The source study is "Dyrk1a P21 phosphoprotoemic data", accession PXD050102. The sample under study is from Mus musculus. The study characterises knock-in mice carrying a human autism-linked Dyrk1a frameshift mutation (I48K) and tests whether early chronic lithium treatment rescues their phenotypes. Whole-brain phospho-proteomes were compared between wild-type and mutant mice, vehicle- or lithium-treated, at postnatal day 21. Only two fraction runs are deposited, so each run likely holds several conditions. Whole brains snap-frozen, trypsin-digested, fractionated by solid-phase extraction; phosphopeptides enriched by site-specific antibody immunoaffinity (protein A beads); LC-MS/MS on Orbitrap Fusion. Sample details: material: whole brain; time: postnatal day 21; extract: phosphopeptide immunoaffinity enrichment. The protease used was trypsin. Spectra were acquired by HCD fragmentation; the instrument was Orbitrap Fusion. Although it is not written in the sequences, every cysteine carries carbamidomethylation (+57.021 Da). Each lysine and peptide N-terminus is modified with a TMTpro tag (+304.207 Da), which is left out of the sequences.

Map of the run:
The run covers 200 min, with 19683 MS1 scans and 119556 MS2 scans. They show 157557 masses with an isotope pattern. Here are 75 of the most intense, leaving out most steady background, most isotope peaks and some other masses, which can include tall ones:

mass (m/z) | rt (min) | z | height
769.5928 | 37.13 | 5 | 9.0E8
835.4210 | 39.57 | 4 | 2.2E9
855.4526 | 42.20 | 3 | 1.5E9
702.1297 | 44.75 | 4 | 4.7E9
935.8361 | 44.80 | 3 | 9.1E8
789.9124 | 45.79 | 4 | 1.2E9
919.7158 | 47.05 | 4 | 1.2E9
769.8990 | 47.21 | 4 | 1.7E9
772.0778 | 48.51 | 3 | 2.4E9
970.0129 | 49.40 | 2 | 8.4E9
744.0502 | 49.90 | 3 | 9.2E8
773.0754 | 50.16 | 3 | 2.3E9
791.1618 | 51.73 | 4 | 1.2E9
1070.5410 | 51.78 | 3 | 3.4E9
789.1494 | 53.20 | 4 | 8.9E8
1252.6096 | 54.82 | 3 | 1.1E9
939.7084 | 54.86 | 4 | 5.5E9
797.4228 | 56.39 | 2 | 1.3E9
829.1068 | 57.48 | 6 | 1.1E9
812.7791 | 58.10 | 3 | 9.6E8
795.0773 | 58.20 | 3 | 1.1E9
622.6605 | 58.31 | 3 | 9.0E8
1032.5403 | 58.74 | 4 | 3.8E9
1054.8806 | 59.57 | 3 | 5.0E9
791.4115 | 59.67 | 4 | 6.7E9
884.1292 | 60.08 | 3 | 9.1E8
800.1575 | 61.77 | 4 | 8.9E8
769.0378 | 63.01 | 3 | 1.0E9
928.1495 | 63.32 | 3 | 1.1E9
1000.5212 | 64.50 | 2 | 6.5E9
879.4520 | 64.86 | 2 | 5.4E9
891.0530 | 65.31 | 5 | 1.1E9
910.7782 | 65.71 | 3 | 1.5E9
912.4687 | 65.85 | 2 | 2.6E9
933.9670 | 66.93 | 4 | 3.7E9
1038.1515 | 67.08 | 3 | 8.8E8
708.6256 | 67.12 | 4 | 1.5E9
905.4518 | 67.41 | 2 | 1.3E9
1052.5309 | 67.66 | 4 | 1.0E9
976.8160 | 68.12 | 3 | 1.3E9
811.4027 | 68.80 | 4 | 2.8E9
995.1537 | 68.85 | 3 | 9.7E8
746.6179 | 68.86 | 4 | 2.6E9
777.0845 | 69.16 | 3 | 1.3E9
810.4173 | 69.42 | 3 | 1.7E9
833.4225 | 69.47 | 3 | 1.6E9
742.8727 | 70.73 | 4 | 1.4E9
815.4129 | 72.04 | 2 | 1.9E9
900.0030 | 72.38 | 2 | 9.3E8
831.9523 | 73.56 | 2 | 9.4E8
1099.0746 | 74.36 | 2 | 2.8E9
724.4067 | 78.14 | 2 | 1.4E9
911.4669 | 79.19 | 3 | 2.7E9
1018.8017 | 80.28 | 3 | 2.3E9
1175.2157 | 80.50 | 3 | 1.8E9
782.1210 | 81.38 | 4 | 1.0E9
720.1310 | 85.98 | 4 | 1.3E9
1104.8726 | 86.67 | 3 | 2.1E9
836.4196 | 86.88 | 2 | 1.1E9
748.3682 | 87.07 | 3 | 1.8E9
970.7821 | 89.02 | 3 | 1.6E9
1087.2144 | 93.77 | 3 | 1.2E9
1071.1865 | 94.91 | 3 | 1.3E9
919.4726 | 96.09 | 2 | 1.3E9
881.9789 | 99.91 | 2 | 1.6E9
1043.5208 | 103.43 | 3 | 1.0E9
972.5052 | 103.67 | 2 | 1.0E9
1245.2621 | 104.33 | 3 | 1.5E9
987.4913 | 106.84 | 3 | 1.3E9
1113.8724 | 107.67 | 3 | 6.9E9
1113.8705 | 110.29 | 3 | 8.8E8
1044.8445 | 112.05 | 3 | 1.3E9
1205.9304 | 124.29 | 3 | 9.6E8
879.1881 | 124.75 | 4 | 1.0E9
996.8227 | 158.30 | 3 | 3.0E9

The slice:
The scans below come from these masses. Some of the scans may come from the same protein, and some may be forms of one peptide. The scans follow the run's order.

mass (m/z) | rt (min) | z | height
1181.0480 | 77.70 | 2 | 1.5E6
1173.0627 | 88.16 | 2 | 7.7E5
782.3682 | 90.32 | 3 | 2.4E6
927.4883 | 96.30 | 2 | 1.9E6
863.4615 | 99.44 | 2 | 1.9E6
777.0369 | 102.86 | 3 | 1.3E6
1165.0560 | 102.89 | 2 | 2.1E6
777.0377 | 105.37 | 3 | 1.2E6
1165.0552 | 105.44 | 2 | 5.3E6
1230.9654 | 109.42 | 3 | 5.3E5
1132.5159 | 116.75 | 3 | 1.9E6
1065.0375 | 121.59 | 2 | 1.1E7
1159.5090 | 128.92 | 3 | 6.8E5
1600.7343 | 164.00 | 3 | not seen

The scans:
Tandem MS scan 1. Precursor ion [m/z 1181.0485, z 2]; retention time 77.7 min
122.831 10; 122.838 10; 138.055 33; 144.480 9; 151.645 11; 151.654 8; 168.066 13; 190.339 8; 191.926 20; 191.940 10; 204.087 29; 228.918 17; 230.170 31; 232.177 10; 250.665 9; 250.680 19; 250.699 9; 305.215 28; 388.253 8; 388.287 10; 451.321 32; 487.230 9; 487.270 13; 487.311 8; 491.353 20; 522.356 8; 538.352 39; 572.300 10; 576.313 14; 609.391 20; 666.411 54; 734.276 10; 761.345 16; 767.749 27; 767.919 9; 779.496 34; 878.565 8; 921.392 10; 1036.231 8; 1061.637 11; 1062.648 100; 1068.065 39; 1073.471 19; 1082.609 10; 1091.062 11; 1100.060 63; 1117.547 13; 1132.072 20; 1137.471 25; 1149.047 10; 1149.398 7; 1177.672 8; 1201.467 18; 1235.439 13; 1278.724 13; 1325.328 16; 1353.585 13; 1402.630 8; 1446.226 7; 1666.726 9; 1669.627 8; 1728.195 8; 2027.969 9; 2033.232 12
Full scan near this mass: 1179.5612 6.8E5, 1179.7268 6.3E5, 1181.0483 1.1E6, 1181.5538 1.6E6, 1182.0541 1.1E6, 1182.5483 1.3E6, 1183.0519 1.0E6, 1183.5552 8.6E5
Rank 1: M(+15.99)S(+79.97)DSM(+15.99)DTDPSVLGASK (90%) or M(+15.99)SDS(+79.97)M(+15.99)DTDPSVLGASK (10%)
Marked peaks, taking the likeliest candidate:
| m/z | ion |
|---|---|
| 305.215 | whole tag |
| 451.321 | y1 |
| 538.352 | y2 |
| 609.391 | y3 |
| 666.411 | y4 |
| 734.276 | b3 |
| 779.496 | y5 |
| 878.565 | y6 |
| 1062.648 | y8 |
| 1149.047 | parent-64^2 |
| 1177.672 | y9 |
| 1201.467 | b8-98 |
| 1235.439 | b8-64 |
| 1278.724 | y10 |

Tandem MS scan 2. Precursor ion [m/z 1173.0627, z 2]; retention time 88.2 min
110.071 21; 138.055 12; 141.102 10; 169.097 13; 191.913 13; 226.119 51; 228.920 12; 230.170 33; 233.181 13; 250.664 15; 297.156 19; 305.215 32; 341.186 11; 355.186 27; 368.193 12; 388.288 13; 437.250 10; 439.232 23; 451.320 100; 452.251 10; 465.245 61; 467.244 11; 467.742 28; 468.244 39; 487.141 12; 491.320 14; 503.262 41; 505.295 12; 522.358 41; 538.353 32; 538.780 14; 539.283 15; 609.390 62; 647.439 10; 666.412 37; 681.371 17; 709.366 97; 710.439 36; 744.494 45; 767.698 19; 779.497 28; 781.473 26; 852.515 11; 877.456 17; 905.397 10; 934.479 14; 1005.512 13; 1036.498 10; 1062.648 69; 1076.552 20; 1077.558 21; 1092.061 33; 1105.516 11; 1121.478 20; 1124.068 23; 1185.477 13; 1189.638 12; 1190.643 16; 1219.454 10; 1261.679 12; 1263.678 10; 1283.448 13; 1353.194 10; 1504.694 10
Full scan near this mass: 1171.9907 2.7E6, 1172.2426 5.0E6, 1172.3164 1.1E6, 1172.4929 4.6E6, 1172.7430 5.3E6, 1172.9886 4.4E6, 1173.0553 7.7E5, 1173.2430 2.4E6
Compared with scan 1, this peptide measures about 15.97 Da lighter. Recurring here: that scan's y1, y2, y3, y4, y5 and y8.
Rank 1: M(+15.99)SDS(+79.97)MDTDPSVLGASK (80%) or M(+15.99)SDSMDT(+79.97)DPSVLGASK (5%)
Marked peaks, taking the likeliest candidate:
| m/z | ion |
|---|---|
| 305.215 | whole tag |
| 451.320 | y1 |
| 452.251 | b1 |
| 538.353 | y2 |
| 539.283 | b2 |
| 609.390 | y3 |
| 666.412 | y4 |
| 779.497 | y5 |
| 1062.648 | y8 |
| 1124.068 | parent-98^2 |
| 1185.477 | b8-98 |
| 1219.454 | b8-64 |
| 1283.448 | b8 |

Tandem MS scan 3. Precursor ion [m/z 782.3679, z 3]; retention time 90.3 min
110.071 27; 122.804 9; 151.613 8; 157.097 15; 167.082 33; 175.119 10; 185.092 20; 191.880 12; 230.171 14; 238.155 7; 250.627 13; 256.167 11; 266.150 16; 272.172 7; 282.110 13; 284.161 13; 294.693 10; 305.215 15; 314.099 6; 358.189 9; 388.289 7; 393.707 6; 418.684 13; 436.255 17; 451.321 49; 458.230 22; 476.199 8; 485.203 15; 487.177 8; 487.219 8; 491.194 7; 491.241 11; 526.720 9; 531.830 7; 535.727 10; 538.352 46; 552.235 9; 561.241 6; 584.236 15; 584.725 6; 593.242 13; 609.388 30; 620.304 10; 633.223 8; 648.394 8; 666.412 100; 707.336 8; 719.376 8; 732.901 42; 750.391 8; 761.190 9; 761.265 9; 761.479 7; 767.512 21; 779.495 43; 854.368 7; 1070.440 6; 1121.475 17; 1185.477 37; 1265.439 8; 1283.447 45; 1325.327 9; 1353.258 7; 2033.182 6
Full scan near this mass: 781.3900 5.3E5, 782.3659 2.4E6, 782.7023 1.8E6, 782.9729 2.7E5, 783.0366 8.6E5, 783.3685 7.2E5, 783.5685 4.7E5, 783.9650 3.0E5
Against scan 1, this peptide measures about 16.00 Da lighter. Recurring here: scan 1's y1, y2, y3, y4 and y5.
Rank 1: MS(+79.97)DSM(+15.99)DTDPSVLGASK (55%) or MSDS(+79.97)M(+15.99)DTDPSVLGASK (40%)
Marked peaks, taking the likeliest candidate:
| m/z | ion |
|---|---|
| 157.097 | int(PS-28) |
| 167.082 | int(PS-18) |
| 185.092 | int(PS) |
| 266.150 | int(PSV-18) |
| 284.161 | int(PSV) |
| 305.215 | whole tag |
| 436.255 | b1 |
| 451.321 | y1 |
| 531.830 | y8^2 |
| 538.352 | y2 |
| 609.388 | y3 |
| 620.304 | b3-98 |
| 648.394 | y4-18 |
| 666.412 | y4 |
| 707.336 | b4-98 |
| 761.479 | y5-18 |
| 779.495 | y5 |
| 854.368 | b5-98 |
| 1070.440 | b7-98 |
| 1185.477 | b8-98 |
| 1265.439 | b8-18 |
| 1283.447 | b8 |

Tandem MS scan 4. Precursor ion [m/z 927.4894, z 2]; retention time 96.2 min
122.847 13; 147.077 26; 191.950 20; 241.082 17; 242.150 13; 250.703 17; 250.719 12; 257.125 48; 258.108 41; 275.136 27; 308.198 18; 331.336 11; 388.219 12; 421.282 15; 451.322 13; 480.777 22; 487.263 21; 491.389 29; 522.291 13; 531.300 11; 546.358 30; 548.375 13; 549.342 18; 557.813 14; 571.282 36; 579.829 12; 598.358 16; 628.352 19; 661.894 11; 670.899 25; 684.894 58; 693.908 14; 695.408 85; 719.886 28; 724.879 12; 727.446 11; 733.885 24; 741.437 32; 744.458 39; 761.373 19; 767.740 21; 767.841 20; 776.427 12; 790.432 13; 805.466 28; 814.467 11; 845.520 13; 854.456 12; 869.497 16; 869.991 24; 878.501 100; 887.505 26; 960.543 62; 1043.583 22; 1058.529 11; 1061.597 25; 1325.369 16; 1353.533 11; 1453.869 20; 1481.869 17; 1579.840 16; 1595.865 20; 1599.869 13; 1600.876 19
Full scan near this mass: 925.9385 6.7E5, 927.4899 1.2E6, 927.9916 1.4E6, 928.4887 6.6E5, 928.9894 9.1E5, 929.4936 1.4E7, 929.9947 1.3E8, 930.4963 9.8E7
Rank 1: TTRLS(+79.97)DTPPLLQQ (50%) or T(+79.97)TRLSDTPPLLQQ (25%) or TT(+79.97)RLSDTPPLLQQ (20%)
Marked peaks, taking the likeliest candidate:
| m/z | ion |
|---|---|
| 147.077 | y1 |
| 242.150 | int(LQ) |
| 257.125 | y2-18 |
| 258.108 | y2-17 |
| 275.136 | y2 |
| 308.198 | int(PPL) |
| 388.219 | y3 |
| 421.282 | int(PPLL) |
| 480.777 | b6-98^2 |
| 531.300 | b7-98^2 |
| 549.342 | int(PPLLQ) |
| 571.282 | b7-18^2 |
| 579.829 | b8-98^2 |
| 598.358 | y5 |
| 628.352 | b9-98^2 |
| 684.894 | b10-98^2 |
| 695.408 | y6 |
| 724.879 | b10-18^2 |
| 733.885 | b10^2 |
| 741.437 | b11-98^2 |
| 790.432 | b11^2 |
| 805.466 | b12-98^2 |
| 845.520 | b5-98 |
| 854.456 | b12^2 |
| 878.501 | parent-98^2 |
| 960.543 | b6-98 |
| 1058.529 | b6 |
| 1061.597 | b7-98 |
| 1481.869 | b11-98 |
| 1579.840 | b11 |

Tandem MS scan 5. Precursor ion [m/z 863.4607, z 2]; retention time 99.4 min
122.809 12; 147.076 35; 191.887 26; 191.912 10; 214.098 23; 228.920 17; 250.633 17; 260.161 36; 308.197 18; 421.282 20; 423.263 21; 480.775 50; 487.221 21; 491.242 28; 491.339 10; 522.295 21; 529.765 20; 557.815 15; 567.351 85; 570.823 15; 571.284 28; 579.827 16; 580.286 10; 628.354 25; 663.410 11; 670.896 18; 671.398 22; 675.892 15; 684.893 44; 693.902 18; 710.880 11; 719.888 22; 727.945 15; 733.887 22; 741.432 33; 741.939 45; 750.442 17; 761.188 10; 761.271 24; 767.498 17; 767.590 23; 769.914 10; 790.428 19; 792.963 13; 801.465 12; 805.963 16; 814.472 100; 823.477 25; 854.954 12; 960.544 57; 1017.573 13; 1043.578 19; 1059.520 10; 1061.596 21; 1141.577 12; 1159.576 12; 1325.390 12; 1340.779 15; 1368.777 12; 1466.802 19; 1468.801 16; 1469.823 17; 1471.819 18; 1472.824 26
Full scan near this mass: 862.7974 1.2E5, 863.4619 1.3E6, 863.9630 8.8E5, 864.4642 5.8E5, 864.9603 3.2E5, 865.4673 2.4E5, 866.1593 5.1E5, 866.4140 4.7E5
Rank 1: TTRLS(+79.97)DTPPLLQ (98%)
Marked peaks:
| m/z | ion |
|---|---|
| 147.076 | y1 |
| 260.161 | y2 |
| 308.197 | int(PPL) |
| 421.282 | int(PPLL) |
| 480.775 | b6-98^2 |
| 529.765 | b6^2 |
| 567.351 | y5 |
| 571.284 | b7-18^2 |
| 579.827 | b8-98^2 |
| 580.286 | b7^2 |
| 628.354 | b9-98^2 |
| 663.410 | b3 |
| 684.893 | b10-98^2 |
| 733.887 | b10^2 |
| 741.432 | b11-98^2 |
| 741.939 | b11-98^2+i |
| 790.428 | b11^2 |
| 814.472 | parent-98^2 |
| 854.954 | parent-17^2 |
| 960.544 | b6-98 |
| 1061.596 | b7-98 |
| 1141.577 | b7-18 |
| 1159.576 | b7 |
| 1368.777 | b10-98 |

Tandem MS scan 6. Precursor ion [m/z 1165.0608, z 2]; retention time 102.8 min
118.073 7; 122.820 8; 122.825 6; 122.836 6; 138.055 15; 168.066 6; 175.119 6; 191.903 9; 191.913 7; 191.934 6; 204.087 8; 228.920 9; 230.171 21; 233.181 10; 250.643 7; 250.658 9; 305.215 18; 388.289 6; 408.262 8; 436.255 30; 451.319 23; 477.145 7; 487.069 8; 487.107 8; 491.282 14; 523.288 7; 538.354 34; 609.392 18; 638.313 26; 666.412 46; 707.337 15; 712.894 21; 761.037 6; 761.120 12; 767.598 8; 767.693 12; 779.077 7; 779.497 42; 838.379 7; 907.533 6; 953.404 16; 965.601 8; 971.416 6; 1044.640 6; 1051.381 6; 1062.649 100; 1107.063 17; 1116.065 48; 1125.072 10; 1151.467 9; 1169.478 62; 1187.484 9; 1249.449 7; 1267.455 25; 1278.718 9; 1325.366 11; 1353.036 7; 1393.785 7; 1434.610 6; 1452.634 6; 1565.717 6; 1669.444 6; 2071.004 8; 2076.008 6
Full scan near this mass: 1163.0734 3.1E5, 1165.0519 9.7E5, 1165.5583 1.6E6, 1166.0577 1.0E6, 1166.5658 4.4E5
Against scan 1, this peptide measures about 31.98 Da lighter. Shared peaks include that scan's y1, y2, y3, y4, y5, y8 and y10.
Rank 1: MSDS(+79.97)MDTDPSVLGASK (99%)
Marked peaks:
| m/z | ion |
|---|---|
| 305.215 | whole tag |
| 408.262 | a1 |
| 436.255 | b1 |
| 451.319 | y1 |
| 523.288 | b2 |
| 538.354 | y2 |
| 609.392 | y3 |
| 638.313 | b3 |
| 666.412 | y4 |
| 707.337 | b4-98 |
| 779.497 | y5 |
| 838.379 | b5-98 |
| 953.404 | b6-98 |
| 965.601 | y7 |
| 1044.640 | y8-18 |
| 1051.381 | b6 |
| 1062.649 | y8 |
| 1116.065 | parent-98^2 |
| 1169.478 | b8-98 |
| 1249.449 | b8-18 |
| 1267.455 | b8 |
| 1278.718 | y10 |
| 1452.634 | b11-98 |
| 1565.717 | b12-98 |

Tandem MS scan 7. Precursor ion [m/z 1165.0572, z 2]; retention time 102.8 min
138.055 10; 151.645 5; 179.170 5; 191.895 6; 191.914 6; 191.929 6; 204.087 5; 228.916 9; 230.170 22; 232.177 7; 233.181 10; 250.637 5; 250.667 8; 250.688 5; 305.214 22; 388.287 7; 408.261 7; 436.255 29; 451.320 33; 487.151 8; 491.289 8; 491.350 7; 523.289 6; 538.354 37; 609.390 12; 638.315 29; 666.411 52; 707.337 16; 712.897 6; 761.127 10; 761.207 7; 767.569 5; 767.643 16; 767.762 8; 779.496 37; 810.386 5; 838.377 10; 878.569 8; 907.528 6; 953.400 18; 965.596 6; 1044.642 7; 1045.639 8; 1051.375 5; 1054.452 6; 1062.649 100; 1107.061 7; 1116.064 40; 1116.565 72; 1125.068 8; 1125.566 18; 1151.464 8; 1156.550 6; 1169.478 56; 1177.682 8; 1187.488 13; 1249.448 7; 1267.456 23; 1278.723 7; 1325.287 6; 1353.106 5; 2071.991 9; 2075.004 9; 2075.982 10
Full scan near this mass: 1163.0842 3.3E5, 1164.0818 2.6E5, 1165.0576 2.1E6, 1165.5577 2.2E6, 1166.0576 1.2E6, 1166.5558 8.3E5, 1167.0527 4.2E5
Same precursor as scan 6 and at about the same time. Shared peaks include that scan's y1, y2, y3, y4, y5, y7, y8 and y10.
Rank 1: MSDS(+79.97)MDTDPSVLGASK (99%)
Marked peaks:
| m/z | ion |
|---|---|
| 305.214 | whole tag |
| 408.261 | a1 |
| 436.255 | b1 |
| 451.320 | y1 |
| 523.289 | b2 |
| 538.354 | y2 |
| 609.390 | y3 |
| 638.315 | b3 |
| 666.411 | y4 |
| 707.337 | b4-98 |
| 779.496 | y5 |
| 838.377 | b5-98 |
| 878.569 | y6 |
| 953.400 | b6-98 |
| 965.596 | y7 |
| 1044.642 | y8-18 |
| 1045.639 | y8-18+i |
| 1051.375 | b6 |
| 1054.452 | b7-98 |
| 1062.649 | y8 |
| 1116.064 | parent-98^2 |
| 1116.565 | parent-98^2+i |
| 1169.478 | b8-98 |
| 1177.682 | y9 |
| 1249.448 | b8-18 |
| 1267.456 | b8 |
| 1278.723 | y10 |

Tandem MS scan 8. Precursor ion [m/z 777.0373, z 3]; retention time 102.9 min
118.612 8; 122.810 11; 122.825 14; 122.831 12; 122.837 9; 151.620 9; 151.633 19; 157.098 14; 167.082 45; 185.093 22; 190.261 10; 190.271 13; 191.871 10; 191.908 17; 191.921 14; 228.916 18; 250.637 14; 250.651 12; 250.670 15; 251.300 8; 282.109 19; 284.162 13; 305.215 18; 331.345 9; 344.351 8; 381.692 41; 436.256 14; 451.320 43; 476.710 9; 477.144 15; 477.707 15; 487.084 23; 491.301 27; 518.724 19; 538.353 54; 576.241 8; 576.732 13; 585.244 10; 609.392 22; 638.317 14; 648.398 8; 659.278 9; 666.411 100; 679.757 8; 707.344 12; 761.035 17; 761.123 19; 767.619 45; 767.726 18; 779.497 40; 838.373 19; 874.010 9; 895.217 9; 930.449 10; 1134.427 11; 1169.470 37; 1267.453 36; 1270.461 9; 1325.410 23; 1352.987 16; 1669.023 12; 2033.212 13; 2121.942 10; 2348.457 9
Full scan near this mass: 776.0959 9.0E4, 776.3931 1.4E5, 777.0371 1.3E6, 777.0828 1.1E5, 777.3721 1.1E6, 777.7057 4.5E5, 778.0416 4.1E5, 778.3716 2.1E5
Same neutral mass as scan 7, in a different charge state and at about the same time. Recurring here: scan 7's b1, b3, b8, y1, y2, y3, y4 and y5.
Rank 1: MSDS(+79.97)MDTDPSVLGASK (90%) or MSDSMDT(+79.97)DPSVLGASK (10%)
Marked peaks, taking the likeliest candidate:
| m/z | ion |
|---|---|
| 284.162 | int(PSV) |
| 305.215 | whole tag |
| 436.256 | b1 |
| 451.320 | y1 |
| 538.353 | y2 |
| 609.392 | y3 |
| 638.317 | b3 |
| 648.398 | y4-18 |
| 666.411 | y4 |
| 779.497 | y5 |
| 838.373 | b5-98 |
| 1134.427 | b7-18 |
| 1169.470 | b8-98 |
| 1267.453 | b8 |

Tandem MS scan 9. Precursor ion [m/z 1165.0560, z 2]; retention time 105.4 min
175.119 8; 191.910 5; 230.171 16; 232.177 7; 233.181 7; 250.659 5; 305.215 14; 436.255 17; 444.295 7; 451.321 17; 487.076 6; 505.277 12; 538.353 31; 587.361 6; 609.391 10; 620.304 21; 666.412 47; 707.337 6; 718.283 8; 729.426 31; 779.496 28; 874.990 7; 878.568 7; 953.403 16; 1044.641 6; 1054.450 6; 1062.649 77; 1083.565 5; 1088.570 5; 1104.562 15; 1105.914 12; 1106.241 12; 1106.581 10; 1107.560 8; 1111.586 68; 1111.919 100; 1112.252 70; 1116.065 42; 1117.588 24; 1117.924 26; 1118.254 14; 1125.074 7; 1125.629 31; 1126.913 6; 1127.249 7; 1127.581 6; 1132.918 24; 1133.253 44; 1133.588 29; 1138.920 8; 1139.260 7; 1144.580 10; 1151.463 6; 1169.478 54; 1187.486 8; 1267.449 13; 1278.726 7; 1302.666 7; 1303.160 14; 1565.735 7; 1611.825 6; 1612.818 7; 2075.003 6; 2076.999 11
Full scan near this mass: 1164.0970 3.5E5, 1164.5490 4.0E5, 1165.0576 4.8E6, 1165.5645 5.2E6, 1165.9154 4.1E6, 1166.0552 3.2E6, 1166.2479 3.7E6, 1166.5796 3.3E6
Same precursor as scan 7, but 3 min later. A modification may sit on another residue here, which would move the fragments between the two sites. Recurring here: scan 7's y1, y2, y3, y4, y5, y6, y8 and y10.
Rank 1: MS(+79.97)DSMDTDPSVLGASK (99%)
Marked peaks:
| m/z | ion |
|---|---|
| 305.215 | whole tag |
| 436.255 | b1 |
| 451.321 | y1 |
| 505.277 | b2-98 |
| 538.353 | y2 |
| 609.391 | y3 |
| 620.304 | b3-98 |
| 666.412 | y4 |
| 707.337 | b4-98 |
| 718.283 | b3 |
| 779.496 | y5 |
| 878.568 | y6 |
| 953.403 | b6-98 |
| 1044.641 | y8-18 |
| 1054.450 | b7-98 |
| 1062.649 | y8 |
| 1116.065 | parent-98^2 |
| 1169.478 | b8-98 |
| 1267.449 | b8 |
| 1278.726 | y10 |
| 1611.825 | y13 |
| 1612.818 | y13+i |

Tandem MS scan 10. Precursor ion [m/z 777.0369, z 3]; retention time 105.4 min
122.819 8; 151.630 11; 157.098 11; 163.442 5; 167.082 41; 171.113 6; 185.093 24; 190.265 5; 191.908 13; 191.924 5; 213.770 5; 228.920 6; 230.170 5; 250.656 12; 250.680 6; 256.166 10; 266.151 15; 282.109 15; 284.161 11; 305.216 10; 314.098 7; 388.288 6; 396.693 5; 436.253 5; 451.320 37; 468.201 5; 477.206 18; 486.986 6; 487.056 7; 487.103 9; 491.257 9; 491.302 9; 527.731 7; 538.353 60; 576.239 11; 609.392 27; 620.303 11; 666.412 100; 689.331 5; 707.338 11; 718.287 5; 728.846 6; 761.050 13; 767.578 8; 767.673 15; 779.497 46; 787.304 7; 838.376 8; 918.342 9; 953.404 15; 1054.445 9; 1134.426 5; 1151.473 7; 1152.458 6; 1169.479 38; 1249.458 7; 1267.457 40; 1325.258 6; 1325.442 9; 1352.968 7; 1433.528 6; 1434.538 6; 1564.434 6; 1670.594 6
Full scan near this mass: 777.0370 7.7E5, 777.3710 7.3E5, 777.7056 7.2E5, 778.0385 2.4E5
Same precursor as scan 8, but 3 min later. A modification may sit on another residue here, which would move the fragments between the two sites. The peaks in common include that scan's b1, b8, y1, y2, y3, y4 and y5.
Rank 1: MS(+79.97)DSMDTDPSVLGASK (98%)
Marked peaks:
| m/z | ion |
|---|---|
| 157.098 | int(PS-28) |
| 167.082 | int(PS-18) |
| 171.113 | int(LG) |
| 185.093 | int(PS) |
| 266.151 | int(PSV-18) |
| 284.161 | int(PSV) |
| 305.216 | whole tag |
| 436.253 | b1 |
| 451.320 | y1 |
| 538.353 | y2 |
| 609.392 | y3 |
| 620.303 | b3-98 |
| 666.412 | y4 |
| 707.338 | b4-98 |
| 718.287 | b3 |
| 779.497 | y5 |
| 787.304 | b4-18 |
| 838.376 | b5-98 |
| 918.342 | b5-18 |
| 953.404 | b6-98 |
| 1054.445 | b7-98 |
| 1134.426 | b7-18 |
| 1169.479 | b8-98 |
| 1267.457 | b8 |
| 1433.528 | b10-18 |
| 1434.538 | b10-18+i |

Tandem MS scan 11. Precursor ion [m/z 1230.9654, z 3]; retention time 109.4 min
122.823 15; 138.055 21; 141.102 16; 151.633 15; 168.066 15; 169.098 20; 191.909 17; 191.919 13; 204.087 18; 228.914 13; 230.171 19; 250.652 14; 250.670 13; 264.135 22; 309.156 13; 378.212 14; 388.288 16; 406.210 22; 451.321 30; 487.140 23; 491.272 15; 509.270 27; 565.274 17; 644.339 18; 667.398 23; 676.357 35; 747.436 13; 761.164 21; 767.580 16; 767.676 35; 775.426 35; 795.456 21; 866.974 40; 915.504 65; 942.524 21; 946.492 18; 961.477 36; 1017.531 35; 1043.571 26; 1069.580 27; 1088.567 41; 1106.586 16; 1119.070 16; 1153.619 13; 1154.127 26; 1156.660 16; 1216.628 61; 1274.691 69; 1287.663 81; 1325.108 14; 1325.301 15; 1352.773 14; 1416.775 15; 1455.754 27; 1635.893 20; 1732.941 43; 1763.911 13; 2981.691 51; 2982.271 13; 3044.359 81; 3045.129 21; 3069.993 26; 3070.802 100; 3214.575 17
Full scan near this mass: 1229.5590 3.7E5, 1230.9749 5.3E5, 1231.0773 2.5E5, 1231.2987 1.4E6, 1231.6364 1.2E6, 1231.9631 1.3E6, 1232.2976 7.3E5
Rank 1: GGQEVGNAAQAPAPAAS(+79.97)PPPEGPVLTFQSEK (99%)
Marked peaks:
| m/z | ion |
|---|---|
| 141.102 | int(AP-28) |
| 169.098 | int(AP) |
| 451.321 | y1 |
| 667.398 | y3 |
| 676.357 | b4 |
| 747.436 | a5 |
| 775.426 | b5 |
| 795.456 | y4 |
| 866.974 | y13^2 |
| 915.504 | y14^2 |
| 942.524 | y5 |
| 946.492 | b7 |
| 1017.531 | b8 |
| 1043.571 | y6 |
| 1069.580 | y18-98^2 |
| 1088.567 | b9 |
| 1153.619 | y20-98^2 |
| 1154.127 | y20-98^2+i |
| 1156.660 | y7 |
| 1216.628 | b10 |
| 1287.663 | b11 |
| 1352.773 | y9 |
| 1455.754 | b13 |
| 1635.893 | y12 |
| 1732.941 | y13 |
| 1763.911 | b17-98 |

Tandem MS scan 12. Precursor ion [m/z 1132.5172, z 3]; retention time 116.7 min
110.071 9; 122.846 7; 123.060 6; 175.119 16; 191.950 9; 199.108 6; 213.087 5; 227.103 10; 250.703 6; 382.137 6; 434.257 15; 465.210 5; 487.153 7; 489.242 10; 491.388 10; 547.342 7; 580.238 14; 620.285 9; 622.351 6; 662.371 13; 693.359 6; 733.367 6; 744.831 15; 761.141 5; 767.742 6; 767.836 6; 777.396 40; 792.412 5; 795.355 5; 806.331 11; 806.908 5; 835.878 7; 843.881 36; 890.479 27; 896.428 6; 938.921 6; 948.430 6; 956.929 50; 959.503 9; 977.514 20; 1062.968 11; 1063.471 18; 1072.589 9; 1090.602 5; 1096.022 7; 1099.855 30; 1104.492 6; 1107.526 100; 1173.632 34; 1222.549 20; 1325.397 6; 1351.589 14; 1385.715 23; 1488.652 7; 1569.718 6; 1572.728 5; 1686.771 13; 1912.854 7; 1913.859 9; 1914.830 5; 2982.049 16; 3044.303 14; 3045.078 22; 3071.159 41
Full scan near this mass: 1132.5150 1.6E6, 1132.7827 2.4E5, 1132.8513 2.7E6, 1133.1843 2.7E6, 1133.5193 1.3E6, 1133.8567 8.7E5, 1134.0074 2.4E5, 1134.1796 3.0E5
Rank 1: ELDDISLT(+79.97)PDPEPTHEDPNYLMANER (99%)
Marked peaks:
| m/z | ion |
|---|---|
| 110.071 | H immonium |
| 175.119 | y1 |
| 199.108 | int(PT) |
| 213.087 | int(PD) |
| 227.103 | int(PE) |
| 382.137 | int(SLT(+79.97)) |
| 434.257 | b1 |
| 465.210 | int(EPTH) |
| 489.242 | y4 |
| 547.342 | b2 |
| 580.238 | int(PTHED) |
| 620.285 | y5 |
| 662.371 | b3 |
| 733.367 | y6 |
| 744.831 | y12^2 |
| 777.396 | b4 |
| 795.355 | y13^2 |
| 843.881 | y14^2 |
| 890.479 | b5 |
| 896.428 | y7 |
| 956.929 | y16^2 |
| 959.503 | b6-18 |
| 977.514 | b6 |
| 1062.968 | y18^2 |
| 1063.471 | y18^2+i |
| 1072.589 | b7-18 |
| 1090.602 | b7 |
| 1096.022 | b17-98^2 |
| 1099.855 | parent-98^3 |
| 1104.492 | y19-98^2 |
| 1107.526 | y9 |
| 1173.632 | b8-98 |
| 1222.549 | y10 |
| 1351.589 | y11 |
| 1385.715 | b10-98 |
| 1488.652 | y12 |
| 1686.771 | y14 |
| 1912.854 | y16 |
| 1913.859 | y16+i |

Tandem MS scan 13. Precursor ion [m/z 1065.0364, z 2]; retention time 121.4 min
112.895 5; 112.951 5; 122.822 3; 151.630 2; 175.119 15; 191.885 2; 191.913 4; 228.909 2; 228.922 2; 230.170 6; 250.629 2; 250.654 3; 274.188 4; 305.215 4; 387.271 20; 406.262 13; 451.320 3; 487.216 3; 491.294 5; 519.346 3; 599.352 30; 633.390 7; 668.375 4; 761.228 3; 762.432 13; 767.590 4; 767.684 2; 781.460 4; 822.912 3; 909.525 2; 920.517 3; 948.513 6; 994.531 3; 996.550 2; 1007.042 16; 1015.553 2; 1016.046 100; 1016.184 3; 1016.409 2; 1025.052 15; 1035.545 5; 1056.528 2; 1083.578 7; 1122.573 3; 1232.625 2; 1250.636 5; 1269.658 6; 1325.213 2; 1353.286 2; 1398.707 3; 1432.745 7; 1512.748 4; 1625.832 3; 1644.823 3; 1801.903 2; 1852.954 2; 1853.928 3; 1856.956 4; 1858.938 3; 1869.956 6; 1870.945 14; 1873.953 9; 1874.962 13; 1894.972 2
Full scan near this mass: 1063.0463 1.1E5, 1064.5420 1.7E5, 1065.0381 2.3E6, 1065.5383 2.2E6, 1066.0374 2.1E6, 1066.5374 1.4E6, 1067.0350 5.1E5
Rank 1: TLNEWSSQIS(+79.97)PDLVR (99%)
Marked peaks:
| m/z | ion |
|---|---|
| 175.119 | y1 |
| 274.188 | y2 |
| 305.215 | whole tag |
| 387.271 | y3 |
| 406.262 | b1 |
| 519.346 | b2 |
| 599.352 | y5 |
| 633.390 | b3 |
| 668.375 | y6-98 |
| 762.432 | b4 |
| 781.460 | y7-98 |
| 909.525 | y8-98 |
| 920.517 | a5 |
| 948.513 | b5 |
| 996.550 | y9-98 |
| 1016.046 | parent-98^2 |
| 1035.545 | b6 |
| 1056.528 | parent-17^2 |
| 1083.578 | y10-98 |
| 1122.573 | b7 |
| 1232.625 | b8-18 |
| 1250.636 | b8 |
| 1269.658 | y11-98 |
| 1398.707 | y12-98 |
| 1432.745 | b10-98 |
| 1512.748 | y13-98 |
| 1625.832 | y14-98 |
| 1644.823 | b12-98 |

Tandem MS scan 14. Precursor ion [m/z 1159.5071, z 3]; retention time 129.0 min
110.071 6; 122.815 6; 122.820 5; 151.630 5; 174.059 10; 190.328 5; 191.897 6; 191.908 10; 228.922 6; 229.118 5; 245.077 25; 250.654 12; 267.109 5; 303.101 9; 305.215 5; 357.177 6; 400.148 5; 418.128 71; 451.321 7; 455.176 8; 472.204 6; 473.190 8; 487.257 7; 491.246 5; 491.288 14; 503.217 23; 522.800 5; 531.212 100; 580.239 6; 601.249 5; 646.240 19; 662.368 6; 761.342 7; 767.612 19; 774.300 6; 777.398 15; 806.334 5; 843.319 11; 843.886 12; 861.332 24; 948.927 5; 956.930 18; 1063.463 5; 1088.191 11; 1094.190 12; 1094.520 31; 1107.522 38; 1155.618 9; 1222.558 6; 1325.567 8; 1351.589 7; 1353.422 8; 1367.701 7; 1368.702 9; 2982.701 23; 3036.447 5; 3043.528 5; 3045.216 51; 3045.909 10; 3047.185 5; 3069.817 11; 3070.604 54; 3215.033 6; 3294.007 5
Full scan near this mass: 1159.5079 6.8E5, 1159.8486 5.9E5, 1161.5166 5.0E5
Rank 1: ELDDIS(+79.97)LT(+79.97)PDPEPTHEDPNYLMANER with an M+1 precursor (85%)
Marked peaks:
| m/z | ion |
|---|---|
| 110.071 | H immonium |
| 305.215 | whole tag |
| 662.368 | b3 |
| 777.398 | b4 |
| 843.886 | y14^2 |
| 956.930 | y16^2 |
| 1107.522 | y9 |
| 1222.558 | y10 |
| 1351.589 | b8 |

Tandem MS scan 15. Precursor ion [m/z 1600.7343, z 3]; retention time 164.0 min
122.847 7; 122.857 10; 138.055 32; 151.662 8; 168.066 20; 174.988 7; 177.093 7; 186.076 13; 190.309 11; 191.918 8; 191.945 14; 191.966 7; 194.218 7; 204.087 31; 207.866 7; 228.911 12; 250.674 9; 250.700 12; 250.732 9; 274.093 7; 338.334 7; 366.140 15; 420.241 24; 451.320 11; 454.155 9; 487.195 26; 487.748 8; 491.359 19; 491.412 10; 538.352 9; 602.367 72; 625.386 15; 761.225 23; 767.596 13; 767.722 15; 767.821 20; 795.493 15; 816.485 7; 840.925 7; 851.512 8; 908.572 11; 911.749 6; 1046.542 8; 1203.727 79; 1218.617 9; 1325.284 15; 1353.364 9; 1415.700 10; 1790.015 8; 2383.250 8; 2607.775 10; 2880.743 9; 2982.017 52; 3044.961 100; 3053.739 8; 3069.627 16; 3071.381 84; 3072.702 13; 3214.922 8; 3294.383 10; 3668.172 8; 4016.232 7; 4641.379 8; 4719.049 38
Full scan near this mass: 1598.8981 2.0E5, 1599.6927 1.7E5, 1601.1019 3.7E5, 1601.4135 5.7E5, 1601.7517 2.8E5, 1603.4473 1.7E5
Rank 1: DPSVLDDTAS(+79.97)QPGDSDEAFDFFEQQDEVQPPTLGLSSK (60%) or DPSVLDDTASQPGDS(+79.97)DEAFDFFEQQDEVQPPTLGLSSK (25%)
Marked peaks, taking the likeliest candidate:
| m/z | ion |
|---|---|
| 420.241 | b1 |
| 451.320 | y1 |
| 538.352 | y2 |
| 602.367 | y9^2 |
| 625.386 | y3 |
| 795.493 | y5 |
| 816.485 | b5 |
| 908.572 | y6 |
| 1046.542 | b7 |
| 1203.727 | y9 |
| 1218.617 | b9 |
| 1415.700 | b11-98 |

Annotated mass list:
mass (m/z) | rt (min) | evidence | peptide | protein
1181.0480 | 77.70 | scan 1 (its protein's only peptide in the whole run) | M(+15.99)S(+79.97)DSM(+15.99)DTDPSVLGASK (site uncertain) | Rab3b (rests on one peptide)
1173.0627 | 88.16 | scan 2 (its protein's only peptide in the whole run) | M(+15.99)SDS(+79.97)MDTDPSVLGASK (site uncertain) | Rab3b (rests on one peptide)
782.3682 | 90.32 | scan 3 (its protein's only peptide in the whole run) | MS(+79.97)DSM(+15.99)DTDPSVLGASK (site uncertain) | Rab3b (rests on one peptide)
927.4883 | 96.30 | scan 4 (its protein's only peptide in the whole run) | TTRLS(+79.97)DTPPLLQQ (site uncertain) | Rab3b (rests on one peptide)
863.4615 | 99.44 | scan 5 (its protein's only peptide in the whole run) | TTRLS(+79.97)DTPPLLQ | Rab3b (rests on one peptide)
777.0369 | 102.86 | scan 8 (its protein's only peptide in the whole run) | MSDS(+79.97)MDTDPSVLGASK (site uncertain) | Rab3b (rests on one peptide)
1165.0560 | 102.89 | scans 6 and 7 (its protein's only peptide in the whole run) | MSDS(+79.97)MDTDPSVLGASK | Rab3b (rests on one peptide)
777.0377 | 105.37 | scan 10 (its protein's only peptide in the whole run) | MS(+79.97)DSMDTDPSVLGASK | Rab3b (rests on one peptide)
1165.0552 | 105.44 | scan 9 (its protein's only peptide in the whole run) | MS(+79.97)DSMDTDPSVLGASK | Rab3b (rests on one peptide)
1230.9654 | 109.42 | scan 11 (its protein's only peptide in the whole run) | GGQEVGNAAQAPAPAAS(+79.97)PPPEGPVLTFQSEK | Men1 (rests on one peptide)
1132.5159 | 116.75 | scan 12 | ELDDISLT(+79.97)PDPEPTHEDPNYLMANER | Rufy3
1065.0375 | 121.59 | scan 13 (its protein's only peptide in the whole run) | TLNEWSSQIS(+79.97)PDLVR | Gclm (rests on one peptide)
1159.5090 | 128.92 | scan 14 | ELDDIS(+79.97)LT(+79.97)PDPEPTHEDPNYLMANER with an M+1 precursor | Rufy3
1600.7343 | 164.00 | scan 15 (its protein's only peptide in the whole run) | DPSVLDDTAS(+79.97)QPGDSDEAFDFFEQQDEVQPPTLGLSSK (site uncertain) | Hs1bp3 (rests on one peptide)

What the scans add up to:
- Scans 1, 2, 3, 4, 5, 6, 7, 8, 9 and 10: 3 peptides of Ras-related protein Rab-3B (Rab3b, Q9CZT8). These scans cover residues 187-215 of its 219 residues.